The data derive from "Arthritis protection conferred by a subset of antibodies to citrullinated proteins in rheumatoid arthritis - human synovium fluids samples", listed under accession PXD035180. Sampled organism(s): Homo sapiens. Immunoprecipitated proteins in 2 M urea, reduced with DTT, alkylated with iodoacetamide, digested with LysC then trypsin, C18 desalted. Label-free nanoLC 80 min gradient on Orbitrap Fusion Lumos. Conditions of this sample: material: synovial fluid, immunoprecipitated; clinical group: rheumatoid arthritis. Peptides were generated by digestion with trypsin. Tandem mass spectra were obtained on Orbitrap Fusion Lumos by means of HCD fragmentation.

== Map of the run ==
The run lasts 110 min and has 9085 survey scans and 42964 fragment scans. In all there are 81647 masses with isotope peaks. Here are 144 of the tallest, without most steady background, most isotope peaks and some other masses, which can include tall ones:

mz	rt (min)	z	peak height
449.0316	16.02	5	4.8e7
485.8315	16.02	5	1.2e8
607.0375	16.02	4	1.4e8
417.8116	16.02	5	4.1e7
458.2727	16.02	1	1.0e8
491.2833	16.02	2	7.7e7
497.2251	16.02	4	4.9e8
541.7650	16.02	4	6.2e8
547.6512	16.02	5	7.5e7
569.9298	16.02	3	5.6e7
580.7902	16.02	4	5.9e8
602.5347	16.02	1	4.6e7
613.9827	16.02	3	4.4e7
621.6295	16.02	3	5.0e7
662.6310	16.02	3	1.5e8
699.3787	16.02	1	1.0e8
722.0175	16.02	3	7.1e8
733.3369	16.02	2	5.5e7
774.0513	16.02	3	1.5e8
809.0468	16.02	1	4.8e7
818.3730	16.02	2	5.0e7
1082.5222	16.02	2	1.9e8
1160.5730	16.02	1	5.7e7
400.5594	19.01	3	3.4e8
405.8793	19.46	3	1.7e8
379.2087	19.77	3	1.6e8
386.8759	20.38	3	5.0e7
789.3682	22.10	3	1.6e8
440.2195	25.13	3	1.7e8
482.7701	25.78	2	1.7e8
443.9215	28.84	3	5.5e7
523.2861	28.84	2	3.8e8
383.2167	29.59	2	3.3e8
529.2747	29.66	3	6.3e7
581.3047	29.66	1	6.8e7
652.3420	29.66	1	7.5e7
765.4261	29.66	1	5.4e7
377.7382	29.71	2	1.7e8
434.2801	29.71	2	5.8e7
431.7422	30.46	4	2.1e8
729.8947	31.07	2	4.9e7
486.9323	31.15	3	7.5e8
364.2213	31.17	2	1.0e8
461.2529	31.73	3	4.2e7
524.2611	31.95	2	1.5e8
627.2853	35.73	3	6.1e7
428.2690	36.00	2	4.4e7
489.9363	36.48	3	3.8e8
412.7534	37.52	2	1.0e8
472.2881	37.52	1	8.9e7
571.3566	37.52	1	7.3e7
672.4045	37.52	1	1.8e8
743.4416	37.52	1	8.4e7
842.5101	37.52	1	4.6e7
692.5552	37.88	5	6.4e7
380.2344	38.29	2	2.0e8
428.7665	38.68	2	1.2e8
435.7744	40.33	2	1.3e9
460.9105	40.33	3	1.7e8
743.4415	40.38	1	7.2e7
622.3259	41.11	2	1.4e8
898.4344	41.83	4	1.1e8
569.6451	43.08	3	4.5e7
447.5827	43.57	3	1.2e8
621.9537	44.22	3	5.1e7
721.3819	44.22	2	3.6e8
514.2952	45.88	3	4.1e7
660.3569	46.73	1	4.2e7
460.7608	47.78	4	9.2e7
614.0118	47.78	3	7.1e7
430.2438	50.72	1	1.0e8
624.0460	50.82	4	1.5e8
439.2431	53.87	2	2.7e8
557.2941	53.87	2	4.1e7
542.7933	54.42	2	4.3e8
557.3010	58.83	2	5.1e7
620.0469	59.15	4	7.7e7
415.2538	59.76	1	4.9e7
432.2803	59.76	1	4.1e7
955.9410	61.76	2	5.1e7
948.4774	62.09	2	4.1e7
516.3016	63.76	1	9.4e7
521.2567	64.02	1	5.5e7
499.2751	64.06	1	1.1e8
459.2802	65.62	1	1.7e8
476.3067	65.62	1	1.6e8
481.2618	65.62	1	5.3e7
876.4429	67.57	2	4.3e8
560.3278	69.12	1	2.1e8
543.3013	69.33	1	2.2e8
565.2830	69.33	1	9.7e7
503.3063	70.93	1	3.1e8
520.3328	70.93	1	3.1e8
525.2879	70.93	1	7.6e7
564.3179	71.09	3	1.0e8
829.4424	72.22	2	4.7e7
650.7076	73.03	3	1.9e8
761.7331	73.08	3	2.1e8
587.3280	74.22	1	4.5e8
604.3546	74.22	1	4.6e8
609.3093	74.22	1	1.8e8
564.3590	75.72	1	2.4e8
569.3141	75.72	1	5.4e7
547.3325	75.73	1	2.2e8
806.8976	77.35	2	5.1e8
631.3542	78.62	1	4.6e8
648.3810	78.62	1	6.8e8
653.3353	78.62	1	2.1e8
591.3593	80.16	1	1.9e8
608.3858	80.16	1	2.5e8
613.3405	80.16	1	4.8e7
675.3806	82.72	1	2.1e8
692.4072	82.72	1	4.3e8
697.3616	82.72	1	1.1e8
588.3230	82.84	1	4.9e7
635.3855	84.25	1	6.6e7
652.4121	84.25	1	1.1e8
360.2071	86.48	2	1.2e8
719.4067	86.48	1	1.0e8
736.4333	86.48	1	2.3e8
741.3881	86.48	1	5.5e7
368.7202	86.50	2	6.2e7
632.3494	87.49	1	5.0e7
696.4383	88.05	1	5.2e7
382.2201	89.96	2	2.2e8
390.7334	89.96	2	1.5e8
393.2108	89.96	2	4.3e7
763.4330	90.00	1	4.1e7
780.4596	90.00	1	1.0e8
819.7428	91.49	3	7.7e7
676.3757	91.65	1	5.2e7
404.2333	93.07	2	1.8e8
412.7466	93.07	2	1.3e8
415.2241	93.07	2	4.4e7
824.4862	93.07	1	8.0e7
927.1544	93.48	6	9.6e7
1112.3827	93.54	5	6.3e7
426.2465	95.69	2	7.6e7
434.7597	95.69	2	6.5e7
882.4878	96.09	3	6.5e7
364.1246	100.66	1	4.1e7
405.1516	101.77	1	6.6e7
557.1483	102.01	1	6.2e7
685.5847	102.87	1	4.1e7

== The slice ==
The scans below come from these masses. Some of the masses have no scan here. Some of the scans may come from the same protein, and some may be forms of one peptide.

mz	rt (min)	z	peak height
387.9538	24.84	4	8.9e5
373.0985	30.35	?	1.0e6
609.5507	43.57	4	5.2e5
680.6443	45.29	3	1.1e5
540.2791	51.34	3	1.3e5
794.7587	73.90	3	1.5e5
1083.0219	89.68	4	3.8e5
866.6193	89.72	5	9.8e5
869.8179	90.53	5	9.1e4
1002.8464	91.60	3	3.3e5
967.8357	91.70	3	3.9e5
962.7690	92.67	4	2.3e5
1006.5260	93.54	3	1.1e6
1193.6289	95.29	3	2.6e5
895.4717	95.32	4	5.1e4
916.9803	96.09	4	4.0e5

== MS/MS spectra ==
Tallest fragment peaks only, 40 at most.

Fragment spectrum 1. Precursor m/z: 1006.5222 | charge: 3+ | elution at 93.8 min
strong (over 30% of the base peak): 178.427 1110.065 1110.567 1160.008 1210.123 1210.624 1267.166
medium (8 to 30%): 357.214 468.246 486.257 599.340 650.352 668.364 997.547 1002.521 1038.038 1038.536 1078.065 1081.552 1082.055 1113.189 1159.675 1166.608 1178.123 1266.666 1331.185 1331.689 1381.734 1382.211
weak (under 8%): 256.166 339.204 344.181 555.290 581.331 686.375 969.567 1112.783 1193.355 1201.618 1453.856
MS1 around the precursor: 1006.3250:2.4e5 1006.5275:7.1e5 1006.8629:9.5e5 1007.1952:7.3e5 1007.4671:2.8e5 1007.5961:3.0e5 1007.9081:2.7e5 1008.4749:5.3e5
Marked peaks:
y(4) 555.290
y(8) 997.547
y(17)^2 1002.521
y(18)^2 1038.038
y(19)^2 1081.552
y(20)^2 1110.065
y(21)^2 1166.608
y(22)^2 1210.123
y(23)^2 1266.666
y(24)^2 1331.185
b(3) 256.166
b(4) 357.214
b(5) 486.257
b(6) 599.340
b(7) 686.375
y(20)-CH4SO^2 1078.065
y(22)-CH4SO^2 1178.123
y(22)-NH3^2 1201.618
b(4)-H2O 339.204
b(5)-H2O 468.246
b(6)-H2O 581.331
int. LTE 344.181
y(18)^2 isotope 1038.536
y(19)^2 isotope 1082.055
y(20)^2 isotope 1110.567
y(22)^2 isotope 1210.624
y(23)^2 isotope 1267.166
y(24)^2 isotope 1331.689
Proposed sequence: AALTELSLGSAYQAM[Oxidation]ILGVDSKNIFNFK [high]

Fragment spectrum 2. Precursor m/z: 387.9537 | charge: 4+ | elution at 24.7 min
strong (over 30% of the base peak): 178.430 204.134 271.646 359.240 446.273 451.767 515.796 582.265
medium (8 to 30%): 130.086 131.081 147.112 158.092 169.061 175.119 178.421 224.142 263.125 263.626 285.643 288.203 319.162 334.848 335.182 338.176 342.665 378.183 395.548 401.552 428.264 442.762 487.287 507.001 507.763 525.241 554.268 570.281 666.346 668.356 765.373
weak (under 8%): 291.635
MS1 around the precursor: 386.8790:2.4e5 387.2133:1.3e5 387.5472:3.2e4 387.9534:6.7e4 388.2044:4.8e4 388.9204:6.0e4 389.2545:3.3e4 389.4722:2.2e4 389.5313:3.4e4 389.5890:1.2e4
Marked peaks:
y(1) 147.112
y(2) 204.134
y(3) 319.162
y(6) 666.346
b(4) 570.281
b(4)^2 285.643
b(5)^2 342.665
b(6)^2 378.183
y(1)-NH3 130.086
Proposed sequence: FREHNAKFSLDGK [very high]

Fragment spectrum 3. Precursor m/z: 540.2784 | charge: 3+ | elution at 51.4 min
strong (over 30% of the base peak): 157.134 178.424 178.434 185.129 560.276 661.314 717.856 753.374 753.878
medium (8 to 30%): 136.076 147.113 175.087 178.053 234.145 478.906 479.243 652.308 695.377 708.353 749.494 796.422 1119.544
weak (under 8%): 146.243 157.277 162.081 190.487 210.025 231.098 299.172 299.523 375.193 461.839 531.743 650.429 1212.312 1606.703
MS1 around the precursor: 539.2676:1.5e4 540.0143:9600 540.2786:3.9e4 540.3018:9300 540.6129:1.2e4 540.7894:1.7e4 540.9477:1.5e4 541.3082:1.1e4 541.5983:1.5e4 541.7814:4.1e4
Marked peaks:
y(1) 147.113
y(2) 234.145
y(6) 695.377
y(7) 796.422
y(10) 1119.544
y(10)^2 560.276
y(11)^2 661.314
y(12)^2 717.856
y(12)^3 478.906
y(13)^2 753.374
b(2) 185.129
y(11)-H2O^2 652.308
a(2) 157.134
int. GQL 299.172
Imm-Y 136.076
y(12)^3 isotope 479.243
y(13)^2 isotope 753.878
Proposed sequence: LALW[Oxidation]GEHTGQLYSK [high]

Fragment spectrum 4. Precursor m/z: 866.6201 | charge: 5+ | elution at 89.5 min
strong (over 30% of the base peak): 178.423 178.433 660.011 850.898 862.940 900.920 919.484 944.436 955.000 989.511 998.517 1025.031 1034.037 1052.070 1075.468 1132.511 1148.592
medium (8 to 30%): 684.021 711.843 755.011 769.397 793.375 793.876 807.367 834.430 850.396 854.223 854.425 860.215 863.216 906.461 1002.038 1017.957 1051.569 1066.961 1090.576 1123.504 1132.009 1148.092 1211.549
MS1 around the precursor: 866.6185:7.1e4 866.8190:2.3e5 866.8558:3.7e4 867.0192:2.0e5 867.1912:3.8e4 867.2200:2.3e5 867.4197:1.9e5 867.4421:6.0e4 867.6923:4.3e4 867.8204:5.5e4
Marked peaks:
y(6) 769.397
y(7) 906.461
y(12)^2 711.843
y(13)^2 793.375
y(14)^2 850.396
y(15)^2 900.920
y(16)^2 944.436
y(17)^2 1017.957
y(18)^2 1075.468
y(19)^2 1132.009
y(19)^3 755.011
b(15)^2 834.430
b(16)^2 862.940
b(17)^2 919.484
b(18)^2 955.000
b(19)^2 998.517
b(20)^2 1034.037
b(21)^2 1090.576
b(22)^2 1148.092
y(18)-NH3^2 1066.961
y(19)-NH3^2 1123.504
b(16)-NH3^2 854.425
b(19)-H2O^2 989.511
b(20)-H2O^2 1025.031
p-NH3^5 863.216
y(13)^2 isotope 793.876
y(14)^2 isotope 850.898
y(19)^2 isotope 1132.511
b(22)^2 isotope 1148.592
Proposed sequence: VQGVEFSHRLNTDIAGLASAIDM[Oxidation]STNYNSDSLHFSNVFR [high]

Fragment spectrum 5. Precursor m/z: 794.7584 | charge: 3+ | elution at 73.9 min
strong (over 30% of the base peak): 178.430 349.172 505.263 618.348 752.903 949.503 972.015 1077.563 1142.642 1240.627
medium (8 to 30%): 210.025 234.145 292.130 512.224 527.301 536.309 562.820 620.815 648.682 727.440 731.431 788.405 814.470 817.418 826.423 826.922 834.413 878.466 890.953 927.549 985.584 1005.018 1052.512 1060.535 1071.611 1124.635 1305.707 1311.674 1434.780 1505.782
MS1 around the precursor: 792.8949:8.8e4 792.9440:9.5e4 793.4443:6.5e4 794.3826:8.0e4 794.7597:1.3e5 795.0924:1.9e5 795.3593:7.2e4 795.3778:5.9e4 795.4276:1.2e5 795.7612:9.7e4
Marked peaks:
y(2) 234.145
y(3) 349.172
y(5) 505.263
y(6) 618.348
y(7) 731.431
y(8) 878.466
y(9) 949.503
y(10) 1077.563
y(11) 1240.627
y(11)^2 620.815
y(12) 1311.674
b(7) 727.440
b(8) 814.470
b(9) 927.549
b(11) 1071.611
b(11)^2 536.309
b(12) 1142.642
b(13) 1305.707
b(15)^2 752.903
b(16)^2 826.423
y(10)-NH3 1060.535
b(11)-H2O^2 527.301
b(12)-H2O 1124.635
b(12)-H2O^2 562.820
b(16)-H2O^2 817.418
int. YQ 292.130
b(16)^2 isotope 826.922
Proposed sequence: KAALTELSLGSAYQAM[Oxidation]ILGVDSK [very high]

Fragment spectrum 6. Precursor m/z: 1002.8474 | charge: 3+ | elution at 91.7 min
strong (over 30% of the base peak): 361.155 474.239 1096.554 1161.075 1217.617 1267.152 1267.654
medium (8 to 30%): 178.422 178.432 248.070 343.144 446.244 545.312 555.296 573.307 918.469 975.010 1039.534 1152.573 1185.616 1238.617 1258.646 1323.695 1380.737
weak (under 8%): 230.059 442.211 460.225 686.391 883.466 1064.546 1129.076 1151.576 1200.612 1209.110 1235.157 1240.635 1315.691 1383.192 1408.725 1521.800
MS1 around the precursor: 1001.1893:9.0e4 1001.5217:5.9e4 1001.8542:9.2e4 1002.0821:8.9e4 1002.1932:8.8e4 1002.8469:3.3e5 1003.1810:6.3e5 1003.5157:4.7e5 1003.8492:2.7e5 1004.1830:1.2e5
Marked peaks:
y(11) 1151.576
y(12) 1238.617
y(14) 1408.725
y(15) 1521.800
y(18)^2 918.469
y(19)^2 975.010
y(20)^2 1039.534
y(21)^2 1096.554
y(22)^2 1161.075
y(23)^2 1217.617
y(24)^2 1267.152
y(25)^2 1323.695
b(2) 248.070
b(3) 361.155
b(4) 474.239
b(5) 573.307
b(6) 686.391
y(22)-CH4SO^2 1129.076
y(23)-CH4SO^2 1185.616
y(23)-NH3^2 1209.110
y(24)-CH4SO^2 1235.157
y(24)-NH3^2 1258.646
b(2)-H2O 230.059
b(3)-H2O 343.144
b(5)-H2O 555.296
a(4) 446.244
a(5) 545.312
y(24)^2 isotope 1267.654
Proposed sequence: C[Carbamidomethyl]SLLVLENELNAELGLSGASM[Oxidation]KLTTNGR [high]

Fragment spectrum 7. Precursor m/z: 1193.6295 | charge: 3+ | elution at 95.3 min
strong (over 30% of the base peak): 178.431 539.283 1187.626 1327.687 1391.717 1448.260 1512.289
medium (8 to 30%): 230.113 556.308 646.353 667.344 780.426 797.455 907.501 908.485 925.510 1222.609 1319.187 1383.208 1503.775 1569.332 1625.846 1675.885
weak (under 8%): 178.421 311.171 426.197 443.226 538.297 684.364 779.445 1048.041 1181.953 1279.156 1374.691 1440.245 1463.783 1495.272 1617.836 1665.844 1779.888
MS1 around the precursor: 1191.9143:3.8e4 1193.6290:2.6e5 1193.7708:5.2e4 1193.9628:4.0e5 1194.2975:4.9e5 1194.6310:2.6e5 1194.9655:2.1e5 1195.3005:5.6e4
Marked peaks:
y(6) 646.353
y(11) 1222.609
y(13) 1463.783
y(15) 1665.844
y(16) 1779.888
y(19)^2 1048.041
y(23)^2 1279.156
y(24)^2 1327.687
y(25)^2 1391.717
y(26)^2 1448.260
y(27)^2 1512.289
y(29)^2 1625.846
b(2) 230.113
b(4) 443.226
b(5) 556.308
b(6) 684.364
b(7) 797.455
b(8) 925.510
y(24)-NH3^2 1319.187
y(25)-NH3^2 1383.208
y(27)-NH3^2 1503.775
b(3)-H2O 311.171
b(4)-NH3 426.197
b(5)-H2O 538.297
b(5)-NH3 539.283
b(6)-NH3 667.344
b(7)-H2O 779.445
b(7)-NH3 780.426
b(8)-H2O 907.501
b(8)-NH3 908.485
p-H2O^3 1187.626
Proposed sequence: QTVNLQLQPYSLVTTLNSDLKYNALDLTNNGK [high]

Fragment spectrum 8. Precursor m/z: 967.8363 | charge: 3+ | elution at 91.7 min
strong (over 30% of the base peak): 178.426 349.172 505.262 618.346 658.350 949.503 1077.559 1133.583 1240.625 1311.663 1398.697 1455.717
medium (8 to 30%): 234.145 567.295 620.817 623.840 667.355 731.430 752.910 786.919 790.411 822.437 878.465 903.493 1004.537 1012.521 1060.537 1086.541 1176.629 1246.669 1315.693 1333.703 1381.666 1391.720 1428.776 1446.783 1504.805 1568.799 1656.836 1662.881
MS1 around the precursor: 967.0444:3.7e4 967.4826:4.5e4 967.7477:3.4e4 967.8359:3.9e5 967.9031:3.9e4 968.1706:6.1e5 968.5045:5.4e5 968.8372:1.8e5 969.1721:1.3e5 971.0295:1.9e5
Relative to scan 5, this peptide measures about 519.23 Da heavier. Recurring here: scan 5's y(6), y(7), y(8), y(9), y(10), y(11), y(11)^2 and y(12). Shifted by that mass, divided by the ion's charge: scan 5's b(7) to 1246.669 (b(12) here), b(8) to 1333.703 (b(13) here), b(9) to 1446.783 (b(14) here), b(15)^2 to 1012.521 (b(20)^2 here).
Marked peaks:
y(2) 234.145
y(3) 349.172
y(5) 505.262
y(6) 618.346
y(7) 731.430
y(8) 878.465
y(9) 949.503
y(10) 1077.559
y(11) 1240.625
y(11)^2 620.817
y(12) 1311.663
y(13) 1398.697
y(14) 1455.717
y(15) 1568.799
b(8) 790.411
b(9) 903.493
b(10) 1004.537
b(11) 1133.583
b(11)^2 567.295
b(12) 1246.669
b(12)^2 623.840
b(13) 1333.703
b(13)^2 667.355
b(14) 1446.783
b(20)^2 1012.521
y(10)-NH3 1060.537
y(11)-CH4SO 1176.629
y(13)-NH3 1381.666
y(14)-CH4SO 1391.720
y(15)-CH4SO 1504.805
b(13)-H2O 1315.693
b(13)-H2O^2 658.350
b(14)-H2O 1428.776
b(16)-H2O^2 786.919
b(17)-H2O^2 822.437
Proposed sequence: FSLDGKAALTELSLGSAYQAM[Oxidation]ILGVDSK [very high]

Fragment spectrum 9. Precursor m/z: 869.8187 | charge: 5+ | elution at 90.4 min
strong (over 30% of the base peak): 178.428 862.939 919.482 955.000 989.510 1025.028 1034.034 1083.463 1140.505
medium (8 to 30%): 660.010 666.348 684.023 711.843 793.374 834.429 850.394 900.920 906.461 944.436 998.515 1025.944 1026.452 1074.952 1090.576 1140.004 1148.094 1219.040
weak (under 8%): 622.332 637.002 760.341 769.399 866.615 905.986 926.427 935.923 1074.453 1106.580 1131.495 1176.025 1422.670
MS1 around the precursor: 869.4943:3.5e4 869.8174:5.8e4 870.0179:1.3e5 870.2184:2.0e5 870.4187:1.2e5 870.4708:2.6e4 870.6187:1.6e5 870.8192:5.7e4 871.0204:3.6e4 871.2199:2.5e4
Marked peaks:
y(5) 622.332
y(6) 769.399
y(7) 906.461
y(9) 1106.580
y(12) 1422.670
y(12)^2 711.843
y(13)^2 793.374
y(14)^2 850.394
y(15)^2 900.920
y(16)^2 944.436
y(17)^2 1025.944
y(18)^2 1083.463
y(19)^2 1140.004
y(19)^3 760.341
y(21)^2 1219.040
b(15)^2 834.429
b(16)^2 862.939
b(17)^2 919.482
b(18)^2 955.000
b(18)^3 637.002
b(19)^2 998.515
b(20)^2 1034.034
b(21)^2 1090.576
b(22)^2 1148.094
y(16)-NH3^2 935.923
y(18)-H2O^2 1074.453
y(18)-NH3^2 1074.952
y(19)-NH3^2 1131.495
b(19)-H2O^2 989.510
b(20)-H2O^2 1025.028
y(17)^2 isotope 1026.452
y(19)^2 isotope 1140.505
Proposed sequence: VQGVEFSHRLNTDIAGLASAIDM[Dioxidation]STNYNSDSLHFSNVFR [low]

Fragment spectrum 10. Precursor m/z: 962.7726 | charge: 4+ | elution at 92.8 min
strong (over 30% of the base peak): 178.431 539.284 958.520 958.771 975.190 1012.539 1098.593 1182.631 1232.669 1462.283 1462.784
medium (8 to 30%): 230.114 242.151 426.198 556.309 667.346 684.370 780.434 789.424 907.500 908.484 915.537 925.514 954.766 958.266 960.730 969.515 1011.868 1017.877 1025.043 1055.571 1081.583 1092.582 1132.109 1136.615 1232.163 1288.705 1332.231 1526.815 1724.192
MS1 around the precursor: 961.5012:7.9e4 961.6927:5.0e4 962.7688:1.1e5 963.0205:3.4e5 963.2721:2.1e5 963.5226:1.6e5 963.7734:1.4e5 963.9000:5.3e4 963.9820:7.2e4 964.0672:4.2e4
Against scan 7, the neutral mass is about 269.19 Da heavier. Shared peaks include scan 7's b(2), b(5), b(6) and b(8). Moved by the same mass, divided by the ion's charge: scan 7's y(6) to 915.537 (y(8) here), y(19)^2 to 1182.631 (y(21)^2 here), y(24)^2 to 1462.283 (y(26)^2 here).
Marked peaks:
y(8) 915.537
y(18)^2 1025.043
y(19)^2 1081.583
y(20)^2 1132.109
y(21)^2 1182.631
y(22)^2 1232.163
y(23)^2 1288.705
y(24)^2 1332.231
y(26)^2 1462.283
y(26)^3 975.190
y(27)^3 1017.877
y(28)^3 1055.571
b(2) 230.114
b(5) 556.309
b(6) 684.370
b(8) 925.514
b(4)-NH3 426.198
b(5)-NH3 539.284
b(6)-NH3 667.346
b(8)-H2O 907.500
b(8)-NH3 908.484
p-H2O^4 958.266
p-NH3^4 958.520
int. LQ 242.151
p-NH3^4 isotope 958.771
y(22)^2 isotope 1232.669
y(26)^2 isotope 1462.784
Proposed sequence: QTVNLQLQPYSLVTTLNSDLKYNALDLTNNGKLR [high]

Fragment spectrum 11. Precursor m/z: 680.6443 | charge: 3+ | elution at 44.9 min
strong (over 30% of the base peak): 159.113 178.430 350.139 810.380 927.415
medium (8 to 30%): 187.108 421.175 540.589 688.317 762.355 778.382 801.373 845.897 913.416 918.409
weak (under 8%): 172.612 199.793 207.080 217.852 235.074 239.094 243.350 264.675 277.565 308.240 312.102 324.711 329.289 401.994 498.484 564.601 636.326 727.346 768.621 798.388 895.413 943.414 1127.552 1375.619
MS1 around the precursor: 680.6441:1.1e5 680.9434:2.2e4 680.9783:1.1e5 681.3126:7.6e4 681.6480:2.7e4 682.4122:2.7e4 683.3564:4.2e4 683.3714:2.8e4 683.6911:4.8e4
Marked peaks:
y(7) 727.346
y(8) 798.388
y(9) 913.416
y(11) 1127.552
y(13) 1375.619
y(13)^2 688.317
y(15)^2 810.380
y(16)^2 845.897
y(17)^2 927.415
b(2) 187.108
b(3) 350.139
b(4) 421.175
y(9)-H2O 895.413
y(15)-CH4SO^2 778.382
y(15)-H2O^2 801.373
y(17)-H2O^2 918.409
a(2) 159.113
int. M[Dioxidation]A-CO 207.080
int. M[Dioxidation]A 235.074
Proposed sequence: SVM[Dioxidation]APFTM[Oxidation]TIDAHTNGNGK [low]

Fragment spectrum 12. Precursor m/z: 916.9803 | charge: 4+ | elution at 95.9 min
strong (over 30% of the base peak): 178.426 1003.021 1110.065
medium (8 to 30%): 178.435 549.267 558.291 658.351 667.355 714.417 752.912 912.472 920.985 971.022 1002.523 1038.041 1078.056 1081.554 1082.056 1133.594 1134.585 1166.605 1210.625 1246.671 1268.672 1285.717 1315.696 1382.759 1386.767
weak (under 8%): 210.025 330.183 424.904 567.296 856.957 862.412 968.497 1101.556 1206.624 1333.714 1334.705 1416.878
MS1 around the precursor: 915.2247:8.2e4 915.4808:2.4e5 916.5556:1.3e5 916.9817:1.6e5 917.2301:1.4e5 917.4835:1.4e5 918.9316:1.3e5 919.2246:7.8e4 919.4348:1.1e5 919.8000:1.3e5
Compared with scan 1, this peptide measures about 647.35 Da heavier. The peaks in common include that scan's y(17)^2, y(18)^2, y(19)^2, y(20)^2 and y(21)^2. Moved by the same mass: scan 1's b(5) to 1133.594 (b(11) here), b(6) to 1246.671 (b(12) here), b(7) to 1333.714 (b(13) here).
Marked peaks:
y(11) 1268.672
y(15)^2 856.957
y(16)^2 920.985
y(17)^2 1002.523
y(18)^2 1038.041
y(19)^2 1081.554
y(20)^2 1110.065
y(21)^2 1166.605
b(11) 1133.594
b(11)^2 567.296
b(12) 1246.671
b(13) 1333.714
b(13)^2 667.355
y(20)-NH3^2 1101.556
b(3)-H2O 330.183
b(11)-H2O^2 558.291
b(13)-H2O 1315.696
b(13)-H2O^2 658.351
b(19)-NH3^2 968.497
p-H2O^4 912.472
y(17)^2 isotope 1003.021
y(19)^2 isotope 1082.056
b(13) isotope 1334.705
Proposed sequence: FSLDGKAALTELSLGSAYQAM[Oxidation]ILGVDSKNIFNFK [high]

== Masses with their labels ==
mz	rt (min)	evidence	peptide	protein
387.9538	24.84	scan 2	FREHNAKFSLDGK	APOB
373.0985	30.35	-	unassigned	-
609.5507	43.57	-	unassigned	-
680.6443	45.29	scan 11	SVM[Dioxidation]APFTM[Oxidation]TIDAHTNGNGK (only a guess)	APOB, if the peptide is right
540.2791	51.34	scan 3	LALW[Oxidation]GEHTGQLYSK	APOB
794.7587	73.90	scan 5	KAALTELSLGSAYQAM[Oxidation]ILGVDSK	APOB
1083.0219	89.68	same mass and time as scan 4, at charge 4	VQGVEFSHRLNTDIAGLASAIDM[Oxidation]STNYNSDSLHFSNVFR	APOB
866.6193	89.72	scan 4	VQGVEFSHRLNTDIAGLASAIDM[Oxidation]STNYNSDSLHFSNVFR	APOB
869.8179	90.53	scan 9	VQGVEFSHRLNTDIAGLASAIDM[Dioxidation]STNYNSDSLHFSNVFR (only a guess)	APOB, if the peptide is right
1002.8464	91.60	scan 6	C[Carbamidomethyl]SLLVLENELNAELGLSGASM[Oxidation]KLTTNGR	APOB
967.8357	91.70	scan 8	FSLDGKAALTELSLGSAYQAM[Oxidation]ILGVDSK	APOB
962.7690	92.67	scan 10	QTVNLQLQPYSLVTTLNSDLKYNALDLTNNGKLR	APOB
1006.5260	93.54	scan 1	AALTELSLGSAYQAM[Oxidation]ILGVDSKNIFNFK	APOB
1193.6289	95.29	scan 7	QTVNLQLQPYSLVTTLNSDLKYNALDLTNNGK	APOB
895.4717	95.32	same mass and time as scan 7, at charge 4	QTVNLQLQPYSLVTTLNSDLKYNALDLTNNGK	APOB
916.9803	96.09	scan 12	FSLDGKAALTELSLGSAYQAM[Oxidation]ILGVDSKNIFNFK	APOB

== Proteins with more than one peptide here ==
- Scans 1, 2, 3, 4, 5, 6, 7, 8, 10 and 12: 10 peptides of Apolipoprotein B-100 (APOB, P04114). These scans cover residues 1662-1730, 1782-1815, 1859-1897 and 1917-1930 of its 4563 residues. Scans 9 and 11 may belong here too.